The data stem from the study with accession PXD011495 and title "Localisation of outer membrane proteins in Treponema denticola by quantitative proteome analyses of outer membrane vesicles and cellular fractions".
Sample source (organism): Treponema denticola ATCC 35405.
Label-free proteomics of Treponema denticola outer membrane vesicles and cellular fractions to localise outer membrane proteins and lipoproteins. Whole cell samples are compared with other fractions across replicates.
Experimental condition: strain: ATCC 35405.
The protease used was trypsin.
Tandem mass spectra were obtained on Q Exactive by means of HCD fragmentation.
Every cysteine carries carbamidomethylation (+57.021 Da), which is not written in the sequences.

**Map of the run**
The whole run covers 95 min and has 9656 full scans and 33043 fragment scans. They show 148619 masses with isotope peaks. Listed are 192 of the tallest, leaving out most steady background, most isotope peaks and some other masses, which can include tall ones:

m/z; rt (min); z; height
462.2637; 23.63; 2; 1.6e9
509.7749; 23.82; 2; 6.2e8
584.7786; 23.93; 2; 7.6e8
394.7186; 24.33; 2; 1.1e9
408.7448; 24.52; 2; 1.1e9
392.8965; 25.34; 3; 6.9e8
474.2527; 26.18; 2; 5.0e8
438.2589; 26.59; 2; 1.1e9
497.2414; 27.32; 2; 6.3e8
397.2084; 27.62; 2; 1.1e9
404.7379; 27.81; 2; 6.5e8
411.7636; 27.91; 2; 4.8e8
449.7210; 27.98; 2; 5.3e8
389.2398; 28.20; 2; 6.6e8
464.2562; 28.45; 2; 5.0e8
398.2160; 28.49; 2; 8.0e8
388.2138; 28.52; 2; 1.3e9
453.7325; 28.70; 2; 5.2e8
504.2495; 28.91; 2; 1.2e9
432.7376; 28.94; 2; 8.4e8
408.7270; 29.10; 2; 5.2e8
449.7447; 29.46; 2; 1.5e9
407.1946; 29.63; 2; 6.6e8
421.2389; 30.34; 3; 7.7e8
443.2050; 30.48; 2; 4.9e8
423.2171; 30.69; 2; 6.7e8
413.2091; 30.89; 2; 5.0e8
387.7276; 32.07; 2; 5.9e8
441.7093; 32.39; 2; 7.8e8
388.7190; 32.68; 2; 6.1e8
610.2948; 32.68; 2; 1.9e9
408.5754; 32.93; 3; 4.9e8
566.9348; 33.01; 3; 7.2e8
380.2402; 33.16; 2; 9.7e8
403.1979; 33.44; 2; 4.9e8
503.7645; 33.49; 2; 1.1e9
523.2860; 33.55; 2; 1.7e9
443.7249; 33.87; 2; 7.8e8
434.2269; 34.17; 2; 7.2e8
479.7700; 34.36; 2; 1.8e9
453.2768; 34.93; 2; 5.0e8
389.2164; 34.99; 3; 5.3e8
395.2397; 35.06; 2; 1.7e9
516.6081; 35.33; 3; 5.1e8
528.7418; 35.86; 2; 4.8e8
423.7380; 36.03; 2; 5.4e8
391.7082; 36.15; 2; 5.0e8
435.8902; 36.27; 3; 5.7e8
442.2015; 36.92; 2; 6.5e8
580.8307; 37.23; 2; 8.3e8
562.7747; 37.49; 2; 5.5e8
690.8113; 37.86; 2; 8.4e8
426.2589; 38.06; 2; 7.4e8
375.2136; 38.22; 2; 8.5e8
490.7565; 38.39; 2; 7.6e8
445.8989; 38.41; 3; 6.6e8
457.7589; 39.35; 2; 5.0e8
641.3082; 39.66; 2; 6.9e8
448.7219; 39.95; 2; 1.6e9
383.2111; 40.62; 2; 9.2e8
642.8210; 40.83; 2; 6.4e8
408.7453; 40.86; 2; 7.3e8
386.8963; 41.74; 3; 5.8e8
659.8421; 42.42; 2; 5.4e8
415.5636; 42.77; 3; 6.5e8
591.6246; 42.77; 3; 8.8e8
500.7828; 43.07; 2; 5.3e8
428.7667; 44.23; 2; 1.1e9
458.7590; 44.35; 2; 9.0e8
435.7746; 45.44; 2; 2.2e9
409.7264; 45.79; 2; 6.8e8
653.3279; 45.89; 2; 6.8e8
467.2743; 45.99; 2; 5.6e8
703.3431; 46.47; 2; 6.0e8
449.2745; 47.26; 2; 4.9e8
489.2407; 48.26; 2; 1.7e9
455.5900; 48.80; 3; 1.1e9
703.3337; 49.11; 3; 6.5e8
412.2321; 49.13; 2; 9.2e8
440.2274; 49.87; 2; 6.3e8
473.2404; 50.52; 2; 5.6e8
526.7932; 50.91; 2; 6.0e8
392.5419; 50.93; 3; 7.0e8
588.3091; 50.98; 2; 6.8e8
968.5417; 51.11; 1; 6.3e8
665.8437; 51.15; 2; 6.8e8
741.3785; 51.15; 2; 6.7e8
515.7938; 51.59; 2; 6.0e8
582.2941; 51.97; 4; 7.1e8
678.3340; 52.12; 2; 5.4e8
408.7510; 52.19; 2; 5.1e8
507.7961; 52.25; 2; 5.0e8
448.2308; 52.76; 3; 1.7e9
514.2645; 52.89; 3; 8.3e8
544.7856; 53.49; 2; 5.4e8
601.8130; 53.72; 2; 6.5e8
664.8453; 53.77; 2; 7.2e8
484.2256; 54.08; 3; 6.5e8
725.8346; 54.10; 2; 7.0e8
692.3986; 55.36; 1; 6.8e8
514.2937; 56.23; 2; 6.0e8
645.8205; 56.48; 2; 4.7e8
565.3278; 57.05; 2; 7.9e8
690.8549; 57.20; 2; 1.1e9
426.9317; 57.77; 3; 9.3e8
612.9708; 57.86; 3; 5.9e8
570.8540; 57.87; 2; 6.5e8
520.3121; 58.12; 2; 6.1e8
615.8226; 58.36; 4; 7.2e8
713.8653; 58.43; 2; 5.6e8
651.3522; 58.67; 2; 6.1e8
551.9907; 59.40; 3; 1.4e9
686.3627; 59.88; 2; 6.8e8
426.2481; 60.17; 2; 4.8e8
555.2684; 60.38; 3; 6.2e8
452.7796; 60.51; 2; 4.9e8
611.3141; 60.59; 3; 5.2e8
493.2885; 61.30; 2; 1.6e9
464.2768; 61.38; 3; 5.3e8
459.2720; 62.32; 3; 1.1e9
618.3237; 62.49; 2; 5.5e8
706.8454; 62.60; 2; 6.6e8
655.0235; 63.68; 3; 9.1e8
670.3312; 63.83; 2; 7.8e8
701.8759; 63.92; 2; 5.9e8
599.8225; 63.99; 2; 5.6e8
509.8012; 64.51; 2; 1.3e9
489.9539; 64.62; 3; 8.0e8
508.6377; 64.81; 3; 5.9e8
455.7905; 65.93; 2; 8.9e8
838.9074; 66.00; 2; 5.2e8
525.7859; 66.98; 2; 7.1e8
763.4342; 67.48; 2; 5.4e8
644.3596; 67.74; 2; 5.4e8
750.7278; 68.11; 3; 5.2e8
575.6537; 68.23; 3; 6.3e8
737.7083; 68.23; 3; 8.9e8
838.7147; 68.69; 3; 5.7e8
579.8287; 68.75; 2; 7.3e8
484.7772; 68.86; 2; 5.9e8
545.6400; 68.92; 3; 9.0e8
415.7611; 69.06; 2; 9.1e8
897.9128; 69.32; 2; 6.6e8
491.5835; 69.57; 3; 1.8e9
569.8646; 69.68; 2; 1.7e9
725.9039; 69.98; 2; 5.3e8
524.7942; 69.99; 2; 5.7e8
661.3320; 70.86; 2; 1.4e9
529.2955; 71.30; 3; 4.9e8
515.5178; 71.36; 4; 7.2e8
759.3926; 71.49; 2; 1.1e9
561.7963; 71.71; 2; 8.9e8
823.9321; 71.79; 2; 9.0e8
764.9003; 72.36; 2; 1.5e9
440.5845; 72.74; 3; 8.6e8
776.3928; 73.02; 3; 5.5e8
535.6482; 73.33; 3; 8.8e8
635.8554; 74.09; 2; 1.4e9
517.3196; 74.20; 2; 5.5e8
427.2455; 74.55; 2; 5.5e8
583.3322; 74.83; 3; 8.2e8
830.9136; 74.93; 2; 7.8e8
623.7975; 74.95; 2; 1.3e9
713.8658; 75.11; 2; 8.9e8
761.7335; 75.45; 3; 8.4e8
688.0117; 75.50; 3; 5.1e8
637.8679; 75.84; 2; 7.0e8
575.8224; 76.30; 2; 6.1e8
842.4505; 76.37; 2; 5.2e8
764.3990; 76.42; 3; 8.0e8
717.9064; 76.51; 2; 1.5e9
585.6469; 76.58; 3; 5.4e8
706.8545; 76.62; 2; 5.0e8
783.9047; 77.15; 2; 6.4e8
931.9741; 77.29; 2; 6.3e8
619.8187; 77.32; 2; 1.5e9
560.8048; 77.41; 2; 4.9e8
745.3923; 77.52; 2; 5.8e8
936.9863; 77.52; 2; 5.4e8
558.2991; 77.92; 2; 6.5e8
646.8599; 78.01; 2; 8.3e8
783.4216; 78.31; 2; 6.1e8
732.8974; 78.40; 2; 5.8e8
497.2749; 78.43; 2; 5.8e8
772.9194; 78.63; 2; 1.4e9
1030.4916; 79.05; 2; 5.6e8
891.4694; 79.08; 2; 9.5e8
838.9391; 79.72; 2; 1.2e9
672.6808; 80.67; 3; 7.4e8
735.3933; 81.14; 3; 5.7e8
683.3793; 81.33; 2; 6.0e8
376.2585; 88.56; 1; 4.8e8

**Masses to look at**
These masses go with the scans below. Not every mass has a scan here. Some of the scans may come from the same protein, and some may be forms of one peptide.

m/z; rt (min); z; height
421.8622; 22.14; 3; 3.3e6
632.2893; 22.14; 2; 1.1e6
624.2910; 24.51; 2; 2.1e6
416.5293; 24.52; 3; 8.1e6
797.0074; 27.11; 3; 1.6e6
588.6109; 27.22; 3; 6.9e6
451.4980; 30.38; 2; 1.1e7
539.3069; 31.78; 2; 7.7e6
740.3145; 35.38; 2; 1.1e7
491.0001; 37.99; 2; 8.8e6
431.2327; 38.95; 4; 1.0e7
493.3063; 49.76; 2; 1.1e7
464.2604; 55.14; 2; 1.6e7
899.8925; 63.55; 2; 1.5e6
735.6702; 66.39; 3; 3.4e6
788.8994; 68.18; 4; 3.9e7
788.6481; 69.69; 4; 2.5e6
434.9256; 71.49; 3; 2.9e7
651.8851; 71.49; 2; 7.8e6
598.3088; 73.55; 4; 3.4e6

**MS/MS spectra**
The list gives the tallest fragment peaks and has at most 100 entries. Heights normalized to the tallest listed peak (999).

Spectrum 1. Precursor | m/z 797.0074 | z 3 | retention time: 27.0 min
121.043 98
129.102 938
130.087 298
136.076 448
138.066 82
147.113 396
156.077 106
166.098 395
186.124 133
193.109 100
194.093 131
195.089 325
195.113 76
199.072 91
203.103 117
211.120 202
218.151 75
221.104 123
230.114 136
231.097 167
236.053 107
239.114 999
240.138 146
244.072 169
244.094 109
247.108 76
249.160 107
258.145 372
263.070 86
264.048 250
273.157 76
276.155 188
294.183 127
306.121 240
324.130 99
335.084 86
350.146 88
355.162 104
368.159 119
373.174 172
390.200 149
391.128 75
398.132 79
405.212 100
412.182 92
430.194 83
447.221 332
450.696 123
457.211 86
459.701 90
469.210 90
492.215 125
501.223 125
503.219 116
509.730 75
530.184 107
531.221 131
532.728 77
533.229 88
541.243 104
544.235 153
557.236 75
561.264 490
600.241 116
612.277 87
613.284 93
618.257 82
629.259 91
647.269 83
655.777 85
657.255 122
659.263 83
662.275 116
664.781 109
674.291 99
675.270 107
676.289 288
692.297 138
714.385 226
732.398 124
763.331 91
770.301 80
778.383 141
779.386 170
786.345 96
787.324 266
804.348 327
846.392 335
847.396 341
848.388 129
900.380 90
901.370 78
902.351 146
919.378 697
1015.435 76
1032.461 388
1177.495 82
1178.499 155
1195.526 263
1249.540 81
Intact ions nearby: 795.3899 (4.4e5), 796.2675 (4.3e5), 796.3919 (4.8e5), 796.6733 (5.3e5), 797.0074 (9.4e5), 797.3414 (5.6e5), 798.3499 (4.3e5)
Proposed peptides:
#1 HTEYSGKDM(ox)QYIDQDNGNEK at M+1, near certain, 99%
Source protein: Glycine--tRNA ligase (glyQS, Q73RR5)
Fragment ions: 129.102: y1-H2O, 130.087: y1-NH3, 136.076: imm(Y), 147.113: y1, 186.124: int(GK), 203.103: int(TE-CO), 211.120: a2, 221.104: b2-H2O, 231.097: int(TE), 239.114: b2, 244.094: int(DQ), 258.145: y2-H2O, 263.070: int(DM(ox)), 273.157: int(SGK), 276.155: y2, 350.146: b3-H2O, 368.159: b3, 373.174: y3-NH3, 390.200: y3, 391.128: int(DM(ox)Q), 405.212: int(QYI), 430.194: y4-NH3, 447.221: y4, 450.696: b8-H2O(2+), 459.701: b8(2+), 531.221: b4, 544.235: y5-NH3, 561.264: y5, 600.241: b5-H2O, 618.257: b5, 659.263: y6-NH3, 674.291: y17(3+), 675.270: b6, 676.289: y6, 786.345: b7-NH3, 787.324: y7-NH3, 804.348: y7, 900.380: b8-H2O, 901.370: b8-NH3, 902.351: y8-NH3, 919.378: y8, 1015.435: y9-NH3, 1032.461: y9, 1178.499: y10-NH3, 1195.526: y10

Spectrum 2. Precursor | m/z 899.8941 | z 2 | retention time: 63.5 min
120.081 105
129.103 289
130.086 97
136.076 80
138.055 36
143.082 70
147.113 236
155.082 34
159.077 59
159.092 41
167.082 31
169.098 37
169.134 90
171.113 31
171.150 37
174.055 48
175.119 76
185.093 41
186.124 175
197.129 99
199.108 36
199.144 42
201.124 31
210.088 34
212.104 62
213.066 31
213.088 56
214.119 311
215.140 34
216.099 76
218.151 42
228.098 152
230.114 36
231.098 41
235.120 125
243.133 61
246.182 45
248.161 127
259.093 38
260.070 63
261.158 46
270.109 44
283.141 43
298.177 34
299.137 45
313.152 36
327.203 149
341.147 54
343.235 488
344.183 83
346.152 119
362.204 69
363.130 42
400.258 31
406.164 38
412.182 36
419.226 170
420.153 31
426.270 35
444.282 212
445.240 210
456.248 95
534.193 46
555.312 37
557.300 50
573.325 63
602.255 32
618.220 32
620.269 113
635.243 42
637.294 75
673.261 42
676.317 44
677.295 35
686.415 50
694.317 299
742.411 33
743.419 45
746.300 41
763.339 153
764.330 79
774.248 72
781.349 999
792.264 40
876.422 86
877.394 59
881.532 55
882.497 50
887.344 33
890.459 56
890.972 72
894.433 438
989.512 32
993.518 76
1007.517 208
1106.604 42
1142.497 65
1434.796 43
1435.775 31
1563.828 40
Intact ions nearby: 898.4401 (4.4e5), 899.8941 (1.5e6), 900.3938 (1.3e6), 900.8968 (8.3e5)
Proposed peptides: no confident match

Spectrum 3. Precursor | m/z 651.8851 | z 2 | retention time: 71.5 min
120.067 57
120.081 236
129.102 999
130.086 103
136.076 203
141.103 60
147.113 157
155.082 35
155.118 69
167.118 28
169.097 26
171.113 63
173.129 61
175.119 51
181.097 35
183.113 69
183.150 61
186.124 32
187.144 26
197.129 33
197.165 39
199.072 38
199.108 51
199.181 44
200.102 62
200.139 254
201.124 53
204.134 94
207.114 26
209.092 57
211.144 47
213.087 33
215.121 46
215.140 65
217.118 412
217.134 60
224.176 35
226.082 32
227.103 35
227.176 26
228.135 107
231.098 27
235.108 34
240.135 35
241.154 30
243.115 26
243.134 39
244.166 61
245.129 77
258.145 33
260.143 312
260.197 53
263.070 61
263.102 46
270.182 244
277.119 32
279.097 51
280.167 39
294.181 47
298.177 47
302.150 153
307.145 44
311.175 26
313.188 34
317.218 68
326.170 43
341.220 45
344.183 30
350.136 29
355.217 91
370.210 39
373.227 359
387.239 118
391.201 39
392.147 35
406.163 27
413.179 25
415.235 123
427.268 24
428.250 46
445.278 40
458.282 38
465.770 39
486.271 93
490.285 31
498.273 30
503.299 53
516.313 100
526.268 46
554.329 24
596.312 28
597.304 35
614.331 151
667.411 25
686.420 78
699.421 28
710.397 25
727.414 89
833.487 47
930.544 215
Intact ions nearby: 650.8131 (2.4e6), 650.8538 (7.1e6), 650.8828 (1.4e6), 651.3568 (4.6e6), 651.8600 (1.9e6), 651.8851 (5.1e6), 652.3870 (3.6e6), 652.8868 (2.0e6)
Proposed peptides:
#1 MKIPFGIAQIGK, near certain, 99%
Source protein: Glycine--tRNA ligase (glyQS, Q73RR5)
Fragment ions: 120.081: imm(F), 129.102: y1-H2O, 130.086: y1-NH3, 147.113: y1, 186.124: y2-H2O, 204.134: y2, 243.115: b2-NH3, 260.143: b2, 302.150: int(PFG), 313.188: int(IAQ), 317.218: y3, 355.217: b3-H2O, 370.210: int(GIAQ), 373.227: b3, 415.235: int(IPFG), 427.268: y4-H2O, 428.250: y4-NH3, 445.278: y4, 465.770: y9(2+), 486.271: int(PFGIA), 516.313: y5, 614.331: int(PFGIAQ), 686.420: y7, 833.487: y8, 930.544: y9

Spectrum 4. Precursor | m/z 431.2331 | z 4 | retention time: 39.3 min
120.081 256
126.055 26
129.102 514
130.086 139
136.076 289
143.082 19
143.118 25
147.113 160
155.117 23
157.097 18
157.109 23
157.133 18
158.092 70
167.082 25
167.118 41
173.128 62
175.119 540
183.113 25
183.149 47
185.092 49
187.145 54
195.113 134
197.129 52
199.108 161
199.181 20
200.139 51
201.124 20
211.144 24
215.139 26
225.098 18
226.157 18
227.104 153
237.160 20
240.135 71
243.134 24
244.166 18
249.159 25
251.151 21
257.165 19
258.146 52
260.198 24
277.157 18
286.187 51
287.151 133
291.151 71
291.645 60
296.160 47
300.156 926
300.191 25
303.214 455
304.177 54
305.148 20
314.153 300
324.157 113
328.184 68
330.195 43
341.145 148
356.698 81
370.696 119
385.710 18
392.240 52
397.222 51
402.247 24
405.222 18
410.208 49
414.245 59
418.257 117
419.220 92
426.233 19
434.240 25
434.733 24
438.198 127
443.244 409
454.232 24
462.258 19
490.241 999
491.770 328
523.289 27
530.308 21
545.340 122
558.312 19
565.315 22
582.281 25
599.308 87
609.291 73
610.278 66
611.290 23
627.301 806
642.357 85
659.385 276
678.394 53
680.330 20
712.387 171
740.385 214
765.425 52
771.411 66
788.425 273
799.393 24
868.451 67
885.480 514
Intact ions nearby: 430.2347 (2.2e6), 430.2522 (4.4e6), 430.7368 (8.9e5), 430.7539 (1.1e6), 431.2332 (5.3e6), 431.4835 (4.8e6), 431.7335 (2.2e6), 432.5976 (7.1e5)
Proposed peptides:
#1 FRADHLPPENLEKR, near certain, 99%
Source protein: Glycine--tRNA ligase (glyQS, Q73RR5)
Fragment ions: 120.081: imm(F), 157.109: y1-H2O, 158.092: y1-NH3, 167.118: int(PP-CO), 175.119: y1, 183.149: int(LP-CO), 195.113: int(PP), 199.108: int(PE-CO), 211.144: int(LP), 215.139: int(LE-CO), 227.104: int(PE), 240.135: int(EK-H2O), 243.134: int(LE), 251.151: int(HL), 258.146: int(EK), 286.187: y2-NH3, 287.151: b2-NH3, 303.214: y2, 304.177: b2, 305.148: b5-H2O(2+), 314.153: b5(2+), 324.157: int(PPE), 328.184: y8(3+), 330.195: y5(2+), 341.145: int(PEN), 370.696: b6(2+), 385.710: y6-H2O(2+), 414.245: y3-H2O, 419.220: b7(2+), 434.240: y7-H2O(2+), 434.733: y7-NH3(2+), 438.198: int(PPEN), 443.244: y7(2+), 454.232: int(PENL), 490.241: b4, 491.770: y8(2+), 545.340: y4, 599.308: a5, 609.291: b5-H2O, 610.278: b5-NH3, 627.301: b5, 642.357: y5-NH3, 659.385: y5, 680.330: int(PPENLE), 712.387: a6, 740.385: b6, 788.425: y6, 868.451: y7-NH3, 885.480: y7

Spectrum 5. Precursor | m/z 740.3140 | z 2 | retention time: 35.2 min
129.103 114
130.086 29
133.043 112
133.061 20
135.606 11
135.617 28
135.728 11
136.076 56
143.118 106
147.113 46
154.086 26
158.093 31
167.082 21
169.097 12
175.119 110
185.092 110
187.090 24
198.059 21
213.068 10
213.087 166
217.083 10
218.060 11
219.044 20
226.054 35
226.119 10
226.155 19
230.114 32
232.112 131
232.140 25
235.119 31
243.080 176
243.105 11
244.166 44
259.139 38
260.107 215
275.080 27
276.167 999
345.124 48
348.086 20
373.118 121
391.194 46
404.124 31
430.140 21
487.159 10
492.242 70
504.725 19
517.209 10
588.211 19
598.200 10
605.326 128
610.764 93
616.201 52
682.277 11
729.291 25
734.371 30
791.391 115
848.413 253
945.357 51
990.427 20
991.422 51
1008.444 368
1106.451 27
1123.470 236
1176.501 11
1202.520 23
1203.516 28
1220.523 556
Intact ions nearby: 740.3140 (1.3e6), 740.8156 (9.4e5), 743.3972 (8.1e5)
Proposed peptides:
#1 VCPDCGGELTDTR, near certain, 99%
Source protein: Glycine--tRNA ligase (glyQS, Q73RR5)
Fragment ions: 133.043: imm(C(cam)), 158.093: y1-NH3, 175.119: y1, 185.092: int(PD-CO), 213.087: int(PD), 217.083: int(TD), 218.060: int(CG), 232.112: a2, 259.139: y2-NH3, 260.107: b2, 275.080: int(CGG), 276.167: y2, 373.118: int(CPD), 391.194: y3, 404.124: int(CGGE), 430.140: int(PDCG), 487.159: int(PDCGG), 492.242: y4, 504.725: y9(2+), 605.326: y5, 610.764: y11(2+), 616.201: int(PDCGGE), 734.371: y6, 791.391: y7, 848.413: y8, 990.427: y9-H2O, 991.422: y9-NH3, 1008.444: y9, 1106.451: y10-NH3, 1123.470: y10, 1202.520: y11-H2O, 1203.516: y11-H2O iso1, 1220.523: y11

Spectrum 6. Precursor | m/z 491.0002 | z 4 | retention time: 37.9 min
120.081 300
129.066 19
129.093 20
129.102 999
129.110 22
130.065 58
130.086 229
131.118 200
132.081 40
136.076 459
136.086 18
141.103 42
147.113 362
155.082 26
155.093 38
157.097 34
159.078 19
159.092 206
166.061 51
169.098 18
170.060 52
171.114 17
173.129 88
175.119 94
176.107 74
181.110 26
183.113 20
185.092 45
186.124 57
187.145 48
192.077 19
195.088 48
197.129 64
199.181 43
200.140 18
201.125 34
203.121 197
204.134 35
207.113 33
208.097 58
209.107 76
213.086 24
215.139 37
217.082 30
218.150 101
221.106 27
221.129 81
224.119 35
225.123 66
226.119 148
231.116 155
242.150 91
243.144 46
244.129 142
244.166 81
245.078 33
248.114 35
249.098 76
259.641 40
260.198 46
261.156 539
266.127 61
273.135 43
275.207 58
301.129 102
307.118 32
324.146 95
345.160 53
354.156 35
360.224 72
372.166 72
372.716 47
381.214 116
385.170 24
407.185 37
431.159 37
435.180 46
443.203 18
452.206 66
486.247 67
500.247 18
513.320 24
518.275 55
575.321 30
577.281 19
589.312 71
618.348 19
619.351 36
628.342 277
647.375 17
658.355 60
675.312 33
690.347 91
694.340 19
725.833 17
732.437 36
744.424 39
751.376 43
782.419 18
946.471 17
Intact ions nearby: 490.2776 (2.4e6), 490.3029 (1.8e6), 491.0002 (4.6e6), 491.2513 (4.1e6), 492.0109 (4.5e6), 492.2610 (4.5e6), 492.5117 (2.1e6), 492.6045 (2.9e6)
Proposed peptides:
#1 LQWHQHGKDELAHYAK, very likely, 90%
Source protein: Glycine--tRNA ligase (glyQS, Q73RR5)
Fragment ions: 129.102: y1-H2O, 130.086: y1-NH3, 136.076: imm(Y), 147.113: y1, 159.092: imm(W), 200.140: y2-H2O, 201.125: y2-NH3, 218.150: y2, 225.123: b2-NH3, 242.150: b2, 259.641: y4(2+), 372.166: int(AHY), 381.214: y3, 443.203: int(AHYA), 452.206: int(QWH), 518.275: y4, 589.312: y5, 690.347: y12-NH3(2+), 946.471: y8

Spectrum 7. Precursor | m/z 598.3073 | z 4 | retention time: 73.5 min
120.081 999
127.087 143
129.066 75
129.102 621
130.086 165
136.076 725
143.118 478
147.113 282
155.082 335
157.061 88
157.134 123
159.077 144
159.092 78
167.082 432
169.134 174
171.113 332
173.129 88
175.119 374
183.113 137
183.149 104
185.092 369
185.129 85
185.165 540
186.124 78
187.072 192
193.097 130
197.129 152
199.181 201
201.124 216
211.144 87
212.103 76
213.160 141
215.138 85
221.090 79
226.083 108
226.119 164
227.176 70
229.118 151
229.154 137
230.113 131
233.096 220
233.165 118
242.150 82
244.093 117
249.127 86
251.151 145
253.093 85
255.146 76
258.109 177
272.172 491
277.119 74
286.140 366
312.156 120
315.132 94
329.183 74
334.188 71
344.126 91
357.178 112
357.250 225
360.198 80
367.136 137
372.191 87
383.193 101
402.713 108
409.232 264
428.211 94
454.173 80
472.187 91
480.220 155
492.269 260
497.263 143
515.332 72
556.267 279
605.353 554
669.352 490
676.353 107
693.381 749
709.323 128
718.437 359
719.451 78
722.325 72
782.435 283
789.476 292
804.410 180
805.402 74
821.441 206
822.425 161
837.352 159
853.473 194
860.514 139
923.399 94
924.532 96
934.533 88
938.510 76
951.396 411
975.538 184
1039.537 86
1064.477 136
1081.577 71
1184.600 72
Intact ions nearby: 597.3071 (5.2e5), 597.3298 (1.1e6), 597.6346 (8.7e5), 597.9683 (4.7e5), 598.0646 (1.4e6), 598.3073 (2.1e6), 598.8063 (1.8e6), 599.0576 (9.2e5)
Proposed peptides:
#1 EMTQLHDNIVGLDAAILM(ox)HPR, very likely, 90%
Source protein: Glycine--tRNA ligase (glyQS, Q73RR5)
Fragment ions: 175.119: y1, 233.096: a2, 255.146: y2-NH3, 272.172: y2, 344.126: b3-H2O, 409.232: y3, 472.187: b4-H2O, 492.269: y4-CH4SO, 556.267: y4, 605.353: y5-CH4SO, 669.352: y5, 718.437: y6-CH4SO, 722.325: b6-H2O, 782.435: y6, 789.476: y7-CH4SO, 837.352: b7-H2O, 853.473: y7, 860.514: y8-CH4SO, 951.396: b8-H2O, 975.538: y9-CH4SO, 1039.537: y9, 1064.477: b9-H2O

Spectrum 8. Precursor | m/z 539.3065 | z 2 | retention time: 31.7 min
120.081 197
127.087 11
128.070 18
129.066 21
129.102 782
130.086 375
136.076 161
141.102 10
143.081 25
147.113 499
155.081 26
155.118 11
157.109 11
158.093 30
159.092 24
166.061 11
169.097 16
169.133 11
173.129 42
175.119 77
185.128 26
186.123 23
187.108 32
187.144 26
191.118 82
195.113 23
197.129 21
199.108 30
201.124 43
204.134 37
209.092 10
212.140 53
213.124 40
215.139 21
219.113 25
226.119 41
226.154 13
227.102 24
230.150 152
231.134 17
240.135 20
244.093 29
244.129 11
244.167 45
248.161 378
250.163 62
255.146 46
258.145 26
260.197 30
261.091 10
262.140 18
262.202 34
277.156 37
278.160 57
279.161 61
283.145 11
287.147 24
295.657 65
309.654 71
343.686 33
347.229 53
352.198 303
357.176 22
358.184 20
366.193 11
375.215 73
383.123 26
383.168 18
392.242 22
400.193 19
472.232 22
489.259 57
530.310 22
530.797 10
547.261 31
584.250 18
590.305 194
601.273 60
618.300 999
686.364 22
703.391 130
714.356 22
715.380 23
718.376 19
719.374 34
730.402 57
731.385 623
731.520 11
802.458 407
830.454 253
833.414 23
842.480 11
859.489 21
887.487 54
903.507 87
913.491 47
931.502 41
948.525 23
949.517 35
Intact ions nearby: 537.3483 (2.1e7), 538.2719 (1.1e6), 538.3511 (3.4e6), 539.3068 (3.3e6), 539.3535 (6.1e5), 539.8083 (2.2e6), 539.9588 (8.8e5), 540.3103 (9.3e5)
Proposed peptides:
#1 AFRNEIVTK, near certain, 99%
Source protein: Glycine--tRNA ligase (glyQS, Q73RR5)
Fragment ions: 120.081: imm(F), 129.102: y1-H2O, 130.086: y1-NH3, 147.113: y1, 173.129: int(VT-CO), 191.118: a2, 201.124: int(VT), 219.113: b2, 230.150: y2-H2O, 231.134: y2-NH3, 244.093: int(NE), 248.161: y2, 309.654: b5(2+), 343.686: y6-NH3(2+), 347.229: y3, 357.176: int(NEI), 358.184: b3-NH3, 366.193: b6(2+), 375.215: b3, 400.193: int(RNE), 472.232: b4-NH3, 489.259: b4, 530.797: parent-NH3(2+), 547.261: int(FRNE), 590.305: a5, 601.273: b5-NH3, 618.300: b5, 703.391: a6, 714.356: b6-NH3, 731.385: b6, 802.458: a7, 830.454: b7, 842.480: y7-NH3, 903.507: a8, 913.491: b8-H2O, 931.502: b8

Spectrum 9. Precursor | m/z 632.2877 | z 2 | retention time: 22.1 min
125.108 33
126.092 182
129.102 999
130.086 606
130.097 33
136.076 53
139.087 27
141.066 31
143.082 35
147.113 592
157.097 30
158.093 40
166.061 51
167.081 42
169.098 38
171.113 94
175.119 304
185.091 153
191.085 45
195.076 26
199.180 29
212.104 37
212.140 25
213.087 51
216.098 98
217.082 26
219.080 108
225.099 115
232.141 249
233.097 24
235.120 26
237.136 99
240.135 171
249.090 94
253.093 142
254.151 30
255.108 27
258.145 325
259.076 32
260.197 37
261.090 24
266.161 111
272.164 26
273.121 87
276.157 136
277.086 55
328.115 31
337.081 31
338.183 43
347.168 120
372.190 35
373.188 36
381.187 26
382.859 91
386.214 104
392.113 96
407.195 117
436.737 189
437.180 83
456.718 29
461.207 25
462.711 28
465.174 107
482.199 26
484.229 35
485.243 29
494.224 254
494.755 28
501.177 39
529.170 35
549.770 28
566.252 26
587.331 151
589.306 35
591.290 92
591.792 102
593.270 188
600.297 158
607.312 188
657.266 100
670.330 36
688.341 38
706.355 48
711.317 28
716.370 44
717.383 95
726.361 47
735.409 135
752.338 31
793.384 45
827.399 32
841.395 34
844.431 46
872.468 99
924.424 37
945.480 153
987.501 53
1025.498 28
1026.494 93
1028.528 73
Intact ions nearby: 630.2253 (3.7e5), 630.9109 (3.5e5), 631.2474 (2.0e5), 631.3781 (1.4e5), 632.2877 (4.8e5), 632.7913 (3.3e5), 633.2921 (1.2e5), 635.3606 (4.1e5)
Proposed peptides:
#1 M(ox)EDHKISMEK, near certain, 99%
Source protein: Glycine--tRNA ligase (glyQS, Q73RR5)
Fragment ions: 129.102: y1-H2O, 130.086: y1-NH3, 147.113: y1, 213.087: b2-CH4SO, 249.090: a2, 258.145: y2-H2O, 259.076: b2-H2O, 276.157: y2, 277.086: b2, 328.115: b3-CH4SO, 381.187: int(DHK), 392.113: b3, 407.195: y3, 436.737: y7(2+), 461.207: int(ISME), 465.174: b4-CH4SO, 485.243: y8-H2O(2+), 494.224: y4, 501.177: a4, 529.170: b4, 549.770: y9-H2O(2+), 589.306: y5-H2O, 593.270: b5-CH4SO, 607.312: y5, 657.266: b5, 706.355: b6-CH4SO, 735.409: y6, 752.338: b6-H2O, 793.384: b7-CH4SO, 872.468: y7, 924.424: b8-CH4SO, 987.501: y8

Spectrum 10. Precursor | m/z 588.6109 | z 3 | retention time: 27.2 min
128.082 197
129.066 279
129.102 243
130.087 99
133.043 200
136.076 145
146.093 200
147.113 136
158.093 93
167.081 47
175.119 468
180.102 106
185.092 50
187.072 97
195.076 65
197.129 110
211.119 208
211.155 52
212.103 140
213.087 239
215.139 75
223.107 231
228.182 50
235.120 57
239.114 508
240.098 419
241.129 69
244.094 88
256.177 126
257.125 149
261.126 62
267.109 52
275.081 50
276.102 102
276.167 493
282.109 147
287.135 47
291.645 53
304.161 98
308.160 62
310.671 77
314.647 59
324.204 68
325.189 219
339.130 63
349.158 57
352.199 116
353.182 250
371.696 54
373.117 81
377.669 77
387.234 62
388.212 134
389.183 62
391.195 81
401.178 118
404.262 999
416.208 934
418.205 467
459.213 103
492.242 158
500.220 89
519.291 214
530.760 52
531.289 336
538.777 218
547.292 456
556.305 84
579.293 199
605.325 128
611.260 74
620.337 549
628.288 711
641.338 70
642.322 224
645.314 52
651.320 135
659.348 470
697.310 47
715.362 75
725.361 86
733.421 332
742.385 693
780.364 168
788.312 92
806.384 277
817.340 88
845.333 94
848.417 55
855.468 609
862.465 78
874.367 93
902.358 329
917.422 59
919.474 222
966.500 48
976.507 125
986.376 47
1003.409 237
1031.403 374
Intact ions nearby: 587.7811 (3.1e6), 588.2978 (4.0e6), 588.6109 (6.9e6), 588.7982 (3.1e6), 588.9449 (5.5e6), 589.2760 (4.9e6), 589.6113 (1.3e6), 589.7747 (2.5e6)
Proposed peptides:
#1 RVCPDCGGELTDTRK, near certain, 99%
Source protein: Glycine--tRNA ligase (glyQS, Q73RR5)
Fragment ions: 129.102: y1-H2O, 130.087: y1-NH3, 133.043: imm(C(cam)), 147.113: y1, 228.182: a2, 244.094: int(GGE), 256.177: b2, 275.081: int(CGG), 310.671: y5(2+), 314.647: b5(2+), 373.117: int(CPD), 387.234: y3-NH3, 388.212: a3, 404.262: y3, 416.208: b3, 519.291: y4, 611.260: b5-NH3, 620.337: y5, 628.288: b5, 733.421: y6, 788.312: b6, 817.340: a7, 845.333: b7, 862.465: y7, 874.367: a8, 902.358: b8, 976.507: y9, 1003.409: a9, 1031.403: b9

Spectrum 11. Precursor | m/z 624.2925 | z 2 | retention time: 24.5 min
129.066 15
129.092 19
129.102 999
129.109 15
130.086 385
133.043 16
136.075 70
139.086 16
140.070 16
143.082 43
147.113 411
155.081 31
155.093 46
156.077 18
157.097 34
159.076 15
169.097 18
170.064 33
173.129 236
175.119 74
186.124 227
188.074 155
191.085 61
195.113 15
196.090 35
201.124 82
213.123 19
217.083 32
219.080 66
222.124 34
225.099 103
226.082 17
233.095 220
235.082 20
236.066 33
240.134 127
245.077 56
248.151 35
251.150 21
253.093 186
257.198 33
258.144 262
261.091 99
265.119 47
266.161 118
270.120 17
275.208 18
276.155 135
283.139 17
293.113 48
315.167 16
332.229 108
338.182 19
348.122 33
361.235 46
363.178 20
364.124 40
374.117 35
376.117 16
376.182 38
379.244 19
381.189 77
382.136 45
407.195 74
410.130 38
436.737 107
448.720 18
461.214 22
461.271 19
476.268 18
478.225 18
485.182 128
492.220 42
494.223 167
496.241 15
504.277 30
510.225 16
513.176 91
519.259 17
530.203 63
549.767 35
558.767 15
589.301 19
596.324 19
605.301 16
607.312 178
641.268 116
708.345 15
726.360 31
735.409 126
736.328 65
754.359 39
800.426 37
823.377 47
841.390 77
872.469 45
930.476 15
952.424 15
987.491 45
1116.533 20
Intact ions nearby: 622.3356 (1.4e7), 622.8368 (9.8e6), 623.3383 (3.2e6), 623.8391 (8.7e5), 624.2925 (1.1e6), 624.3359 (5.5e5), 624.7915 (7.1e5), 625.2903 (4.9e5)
Compared with scan 9, the neutral mass is about 15.99 Da lighter. Shared peaks include that scan's y2, y3, y4, y5, y6, y7, y7(2+) and y8. Moved by the same mass: scan 9's b2 to 261.091, b3 to 376.117, b4 to 513.176, b5 to 641.268.
Proposed peptides:
#1 MEDHKISMEK, near certain, 99%
Source protein: Glycine--tRNA ligase (glyQS, Q73RR5)
Fragment ions: 129.102: y1-H2O, 130.086: y1-NH3, 147.113: y1, 233.095: a2, 258.144: y2-H2O, 261.091: b2, 276.155: y2, 348.122: a3, 364.124: int(EDH-H2O), 376.117: b3, 379.244: int(HKI), 381.189: int(DHK), 382.136: int(EDH), 407.195: y3, 436.737: y7(2+), 485.182: a4, 494.223: y4, 513.176: b4, 549.767: y9-H2O(2+), 558.767: y9(2+), 589.301: y5-H2O, 607.312: y5, 641.268: b5, 726.360: a6, 735.409: y6, 754.359: b6, 823.377: b7-H2O, 841.390: b7, 872.469: y7, 987.491: y8, 1116.533: y9

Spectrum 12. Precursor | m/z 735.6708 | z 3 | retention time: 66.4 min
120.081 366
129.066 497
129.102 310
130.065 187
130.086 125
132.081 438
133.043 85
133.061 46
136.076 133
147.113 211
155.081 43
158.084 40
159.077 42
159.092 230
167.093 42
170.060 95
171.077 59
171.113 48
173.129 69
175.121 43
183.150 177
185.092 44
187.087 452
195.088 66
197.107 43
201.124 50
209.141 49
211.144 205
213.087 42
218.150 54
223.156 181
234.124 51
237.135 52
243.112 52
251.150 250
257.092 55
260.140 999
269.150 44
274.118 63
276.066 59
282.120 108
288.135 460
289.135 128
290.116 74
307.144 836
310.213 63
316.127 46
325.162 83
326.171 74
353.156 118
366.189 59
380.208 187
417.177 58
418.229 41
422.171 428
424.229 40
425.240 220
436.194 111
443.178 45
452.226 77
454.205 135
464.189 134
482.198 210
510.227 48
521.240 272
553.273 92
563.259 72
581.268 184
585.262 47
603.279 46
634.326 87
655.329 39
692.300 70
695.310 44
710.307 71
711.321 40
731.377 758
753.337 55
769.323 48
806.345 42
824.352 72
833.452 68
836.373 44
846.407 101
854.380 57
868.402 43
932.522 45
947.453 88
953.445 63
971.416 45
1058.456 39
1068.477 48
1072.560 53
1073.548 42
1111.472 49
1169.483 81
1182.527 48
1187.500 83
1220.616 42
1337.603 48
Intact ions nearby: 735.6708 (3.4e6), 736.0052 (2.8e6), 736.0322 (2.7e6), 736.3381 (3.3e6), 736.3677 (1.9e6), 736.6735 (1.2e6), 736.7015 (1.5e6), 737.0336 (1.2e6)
Proposed peptides:
#1 TWEASGHVENFTDPLVDCK, near certain, 99%
Source protein: Glycine--tRNA ligase (glyQS, Q73RR5)
Fragment ions: 120.081: imm(F), 129.102: y1-H2O, 130.086: y1-NH3, 133.043: imm(C(cam)), 147.113: y1, 159.077: int(AS), 159.092: imm(W), 167.093: int(GH-CO), 183.150: int(PL-CO), 185.092: int(DP-CO), 195.088: int(GH), 209.141: int(HV-CO), 211.144: int(PL), 213.087: int(DP), 237.135: int(HV), 260.140: a2, 276.066: int(DC), 282.120: int(SGH), 288.135: b2, 289.135: y2-H2O, 290.116: y2-NH3, 307.144: y2, 310.213: int(PLV), 316.127: int(WE), 326.171: int(DPL), 353.156: int(ASGH), 366.189: y6(2+), 417.177: b3, 422.171: y3, 425.240: int(DPLV), 521.240: y4, 634.326: y5, 731.377: y6, 769.323: b7, 846.407: y7, 868.402: b8, 947.453: y8, 1111.472: b10, 1337.603: y11

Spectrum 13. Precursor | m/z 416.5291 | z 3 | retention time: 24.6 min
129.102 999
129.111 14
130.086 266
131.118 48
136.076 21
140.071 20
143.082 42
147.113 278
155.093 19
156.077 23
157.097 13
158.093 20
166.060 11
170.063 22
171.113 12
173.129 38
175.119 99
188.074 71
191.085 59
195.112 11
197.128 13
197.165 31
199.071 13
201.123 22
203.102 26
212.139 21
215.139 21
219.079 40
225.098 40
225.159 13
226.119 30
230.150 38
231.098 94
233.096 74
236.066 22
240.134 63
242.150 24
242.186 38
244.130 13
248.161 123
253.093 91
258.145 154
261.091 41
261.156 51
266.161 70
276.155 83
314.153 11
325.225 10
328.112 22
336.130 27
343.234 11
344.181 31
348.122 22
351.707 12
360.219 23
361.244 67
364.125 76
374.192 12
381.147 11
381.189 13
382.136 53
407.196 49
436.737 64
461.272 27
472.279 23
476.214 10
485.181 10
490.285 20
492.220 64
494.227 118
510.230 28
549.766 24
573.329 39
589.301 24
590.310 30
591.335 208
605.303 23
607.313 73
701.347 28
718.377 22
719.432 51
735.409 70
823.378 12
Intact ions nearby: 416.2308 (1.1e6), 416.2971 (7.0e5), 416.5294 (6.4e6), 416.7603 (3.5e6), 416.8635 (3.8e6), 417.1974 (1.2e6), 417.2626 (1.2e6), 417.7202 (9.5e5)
Same neutral mass as scan 11, at another charge and at about the same time. The peaks in common include that scan's b2, y1, y2, y3, y4, y5, y6 and y7(2+).
Proposed peptides:
#1 MEDHKISMEK, near certain, 99%
Source protein: Glycine--tRNA ligase (glyQS, Q73RR5)
Fragment ions: 129.102: y1-H2O, 130.086: y1-NH3, 147.113: y1, 233.096: a2, 258.145: y2-H2O, 261.091: b2, 276.155: y2, 348.122: a3, 364.125: int(EDH-H2O), 381.189: int(DHK), 382.136: int(EDH), 407.196: y3, 436.737: y7(2+), 476.214: y4-H2O, 494.227: y4, 510.230: int(EDHK), 549.766: y9-H2O(2+), 589.301: y5-H2O, 607.313: y5, 718.377: y6-NH3, 735.409: y6, 823.378: b7-H2O

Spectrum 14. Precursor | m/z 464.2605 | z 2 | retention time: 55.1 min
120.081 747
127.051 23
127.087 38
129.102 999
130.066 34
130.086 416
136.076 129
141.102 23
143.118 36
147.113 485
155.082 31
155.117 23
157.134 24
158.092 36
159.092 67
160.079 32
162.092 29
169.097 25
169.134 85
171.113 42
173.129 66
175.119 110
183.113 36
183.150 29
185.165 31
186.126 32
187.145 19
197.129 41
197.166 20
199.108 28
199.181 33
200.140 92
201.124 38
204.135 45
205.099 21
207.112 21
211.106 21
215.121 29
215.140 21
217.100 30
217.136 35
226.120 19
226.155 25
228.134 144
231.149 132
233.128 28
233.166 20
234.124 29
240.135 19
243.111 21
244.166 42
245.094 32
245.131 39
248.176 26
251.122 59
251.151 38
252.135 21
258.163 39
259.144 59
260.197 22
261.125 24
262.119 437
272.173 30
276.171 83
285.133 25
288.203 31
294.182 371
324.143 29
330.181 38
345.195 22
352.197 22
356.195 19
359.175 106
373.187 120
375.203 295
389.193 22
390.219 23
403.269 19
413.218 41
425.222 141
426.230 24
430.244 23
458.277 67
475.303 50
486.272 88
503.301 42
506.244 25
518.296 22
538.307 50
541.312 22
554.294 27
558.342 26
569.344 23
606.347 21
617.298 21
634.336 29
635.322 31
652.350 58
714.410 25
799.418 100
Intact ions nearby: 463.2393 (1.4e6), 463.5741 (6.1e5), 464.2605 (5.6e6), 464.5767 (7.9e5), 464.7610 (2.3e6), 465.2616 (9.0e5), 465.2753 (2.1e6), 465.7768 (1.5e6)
Proposed peptides:
#1 KFNLMFK, near certain, 99%
Source protein: Glycine--tRNA ligase (glyQS, Q73RR5)
Fragment ions: 120.081: imm(F), 129.102: y1-H2O, 130.086: y1-NH3, 147.113: y1, 248.176: a2, 258.163: b2-H2O, 259.144: b2-NH3, 276.171: b2, 294.182: y2, 359.175: int(NLM), 373.187: b3-NH3, 375.203: int(FNL), 425.222: y3, 475.303: a4, 486.272: b4-NH3, 503.301: b4, 506.244: int(FNLM), 538.307: y4, 606.347: a5, 634.336: b5, 635.322: y5-NH3, 652.350: y5, 799.418: y6

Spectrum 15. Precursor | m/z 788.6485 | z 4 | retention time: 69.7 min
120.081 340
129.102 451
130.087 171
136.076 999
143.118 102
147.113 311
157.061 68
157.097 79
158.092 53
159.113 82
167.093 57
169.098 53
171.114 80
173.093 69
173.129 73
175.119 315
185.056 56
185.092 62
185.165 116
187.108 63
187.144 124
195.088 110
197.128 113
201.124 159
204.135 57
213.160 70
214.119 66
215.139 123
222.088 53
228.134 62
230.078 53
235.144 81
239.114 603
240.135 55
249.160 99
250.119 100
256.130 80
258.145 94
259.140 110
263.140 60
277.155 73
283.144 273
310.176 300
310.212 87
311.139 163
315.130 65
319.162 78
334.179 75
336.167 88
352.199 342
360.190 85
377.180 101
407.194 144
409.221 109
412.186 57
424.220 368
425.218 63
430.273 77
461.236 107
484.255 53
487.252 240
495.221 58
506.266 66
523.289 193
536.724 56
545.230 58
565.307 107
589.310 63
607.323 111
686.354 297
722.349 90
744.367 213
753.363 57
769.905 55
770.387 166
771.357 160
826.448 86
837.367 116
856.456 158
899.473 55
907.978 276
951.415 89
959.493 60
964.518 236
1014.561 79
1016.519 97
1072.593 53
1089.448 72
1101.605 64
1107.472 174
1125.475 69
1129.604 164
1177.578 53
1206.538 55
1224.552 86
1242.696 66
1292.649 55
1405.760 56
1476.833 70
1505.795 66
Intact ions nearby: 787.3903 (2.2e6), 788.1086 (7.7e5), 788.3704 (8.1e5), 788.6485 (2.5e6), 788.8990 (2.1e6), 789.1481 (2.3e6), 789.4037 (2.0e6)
Proposed peptides:
#1 THIGPTDDNSSVIYLRPETAQGIYVNYK, near certain, 99%
Source protein: Glycine--tRNA ligase (glyQS, Q73RR5)
Fragment ions: 129.102: y1-H2O, 130.087: y1-NH3, 136.076: imm(Y), 143.118: int(IG-CO), 147.113: y1, 159.113: int(SV-CO), 169.098: int(SV-H2O), 171.114: int(IG), 173.093: int(TA), 185.165: int(VI-CO), 187.108: int(SV), 213.160: int(VI), 214.119: int(VN), 230.078: int(DN), 235.144: int(YV-CO), 239.114: b2, 249.160: int(IY-CO), 256.130: int(GPT), 263.140: int(YV), 277.155: int(IY), 310.176: y2, 334.179: int(GIY), 352.199: b3, 377.180: int(YVN), 407.194: y3-NH3, 409.221: b4, 424.220: y3, 484.255: y8-NH3(2+), 523.289: y4, 589.310: b6-H2O, 607.323: b6, 686.354: y5, 722.349: b7, 769.905: y13(2+), 826.448: y14(2+), 837.367: b8, 856.456: y7, 899.473: y15-NH3(2+), 907.978: y15(2+), 951.415: b9, 964.518: y16(2+), 1107.472: b11-H2O, 1125.475: b11, 1206.538: b12-H2O, 1224.552: b12

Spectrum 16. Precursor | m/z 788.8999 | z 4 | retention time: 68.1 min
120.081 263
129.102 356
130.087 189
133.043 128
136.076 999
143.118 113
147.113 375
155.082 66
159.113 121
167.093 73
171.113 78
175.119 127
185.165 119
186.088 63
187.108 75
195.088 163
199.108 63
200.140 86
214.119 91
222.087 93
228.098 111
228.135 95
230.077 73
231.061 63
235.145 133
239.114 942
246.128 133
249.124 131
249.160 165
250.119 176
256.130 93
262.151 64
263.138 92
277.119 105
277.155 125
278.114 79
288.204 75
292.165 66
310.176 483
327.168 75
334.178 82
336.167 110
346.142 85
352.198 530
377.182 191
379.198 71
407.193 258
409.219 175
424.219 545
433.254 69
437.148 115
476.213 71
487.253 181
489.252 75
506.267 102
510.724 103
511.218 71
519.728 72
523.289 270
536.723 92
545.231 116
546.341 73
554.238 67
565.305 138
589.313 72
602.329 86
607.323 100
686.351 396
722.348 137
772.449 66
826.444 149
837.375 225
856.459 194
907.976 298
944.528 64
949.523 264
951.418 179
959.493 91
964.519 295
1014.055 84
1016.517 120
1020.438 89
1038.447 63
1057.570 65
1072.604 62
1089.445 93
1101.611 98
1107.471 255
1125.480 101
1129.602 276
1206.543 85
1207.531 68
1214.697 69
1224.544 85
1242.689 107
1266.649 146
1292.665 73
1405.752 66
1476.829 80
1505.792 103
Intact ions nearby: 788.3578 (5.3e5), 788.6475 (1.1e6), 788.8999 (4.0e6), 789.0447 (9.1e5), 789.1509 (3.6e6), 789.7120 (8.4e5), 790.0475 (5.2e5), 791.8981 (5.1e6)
Proposed peptides:
#1 THIGPTDDNSSVIYLRPETAQGIYVNYK at M+1, near certain, 99%
Source protein: Glycine--tRNA ligase (glyQS, Q73RR5)
Fragment ions: 129.102: y1-H2O, 130.087: y1-NH3, 136.076: imm(Y), 143.118: int(IG-CO), 147.113: y1, 155.082: int(GP), 159.113: int(SV-CO), 171.113: int(IG), 186.088: int(QG), 187.108: int(SV), 199.108: int(PT), 214.119: int(VN), 230.077: int(DN), 231.061: int(DD), 235.145: int(YV-CO), 239.114: b2, 249.160: int(IY-CO), 250.119: int(NY-CO), 256.130: int(GPT), 263.138: int(YV), 277.155: int(IY), 278.114: int(NY), 292.165: y2-H2O, 310.176: y2, 334.178: int(GIY), 352.198: b3, 377.182: int(YVN), 407.193: y3-NH3, 409.219: b4, 424.219: y3, 433.254: int(YLR), 476.213: b9(2+), 510.724: b10-H2O(2+), 511.218: b10-NH3(2+), 519.728: b10(2+), 523.289: y4, 546.341: int(IYLR), 554.238: b11-H2O(2+), 589.313: b6-H2O, 607.323: b6, 686.351: y5, 722.348: b7, 826.444: y14(2+), 837.375: b8, 856.459: y7, 907.976: y15(2+), 951.418: b9, 964.519: y16(2+), 1014.055: y17(2+), 1020.438: b10-H2O, 1038.447: b10, 1057.570: y18(2+), 1107.471: b11-H2O, 1125.480: b11, 1206.543: b12-H2O, 1207.531: b12-NH3, 1224.544: b12

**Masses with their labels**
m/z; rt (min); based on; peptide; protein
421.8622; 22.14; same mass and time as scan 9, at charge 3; M(ox)EDHKISMEK; glyQS
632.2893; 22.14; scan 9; M(ox)EDHKISMEK; glyQS
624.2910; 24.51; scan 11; MEDHKISMEK; glyQS
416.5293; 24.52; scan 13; MEDHKISMEK; glyQS
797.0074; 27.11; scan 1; HTEYSGKDM(ox)QYIDQDNGNEK at M+1; glyQS
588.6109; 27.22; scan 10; RVCPDCGGELTDTRK; glyQS
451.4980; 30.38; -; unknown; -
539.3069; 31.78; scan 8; AFRNEIVTK; glyQS
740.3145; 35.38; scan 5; VCPDCGGELTDTR; glyQS
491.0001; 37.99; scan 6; LQWHQHGKDELAHYAK; glyQS
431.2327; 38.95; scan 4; FRADHLPPENLEKR; glyQS
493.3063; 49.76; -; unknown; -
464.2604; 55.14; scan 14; KFNLMFK; glyQS
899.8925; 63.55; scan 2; unknown; -
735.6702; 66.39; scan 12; TWEASGHVENFTDPLVDCK; glyQS
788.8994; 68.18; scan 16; THIGPTDDNSSVIYLRPETAQGIYVNYK at M+1; glyQS
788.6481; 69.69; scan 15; THIGPTDDNSSVIYLRPETAQGIYVNYK; glyQS
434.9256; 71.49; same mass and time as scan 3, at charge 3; MKIPFGIAQIGK; glyQS
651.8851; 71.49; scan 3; MKIPFGIAQIGK; glyQS
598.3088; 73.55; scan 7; EMTQLHDNIVGLDAAILM(ox)HPR; glyQS

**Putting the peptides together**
- Scans 1, 3, 4, 5, 6, 7, 8, 9, 10, 11, 12, 13, 14, 15 and 16: 12 peptides of Glycine--tRNA ligase (glyQS, Q73RR5). These scans cover residues 1-10, 55-94, 100-161, 169-189, 237-252 and 282-301 of its 451 residues.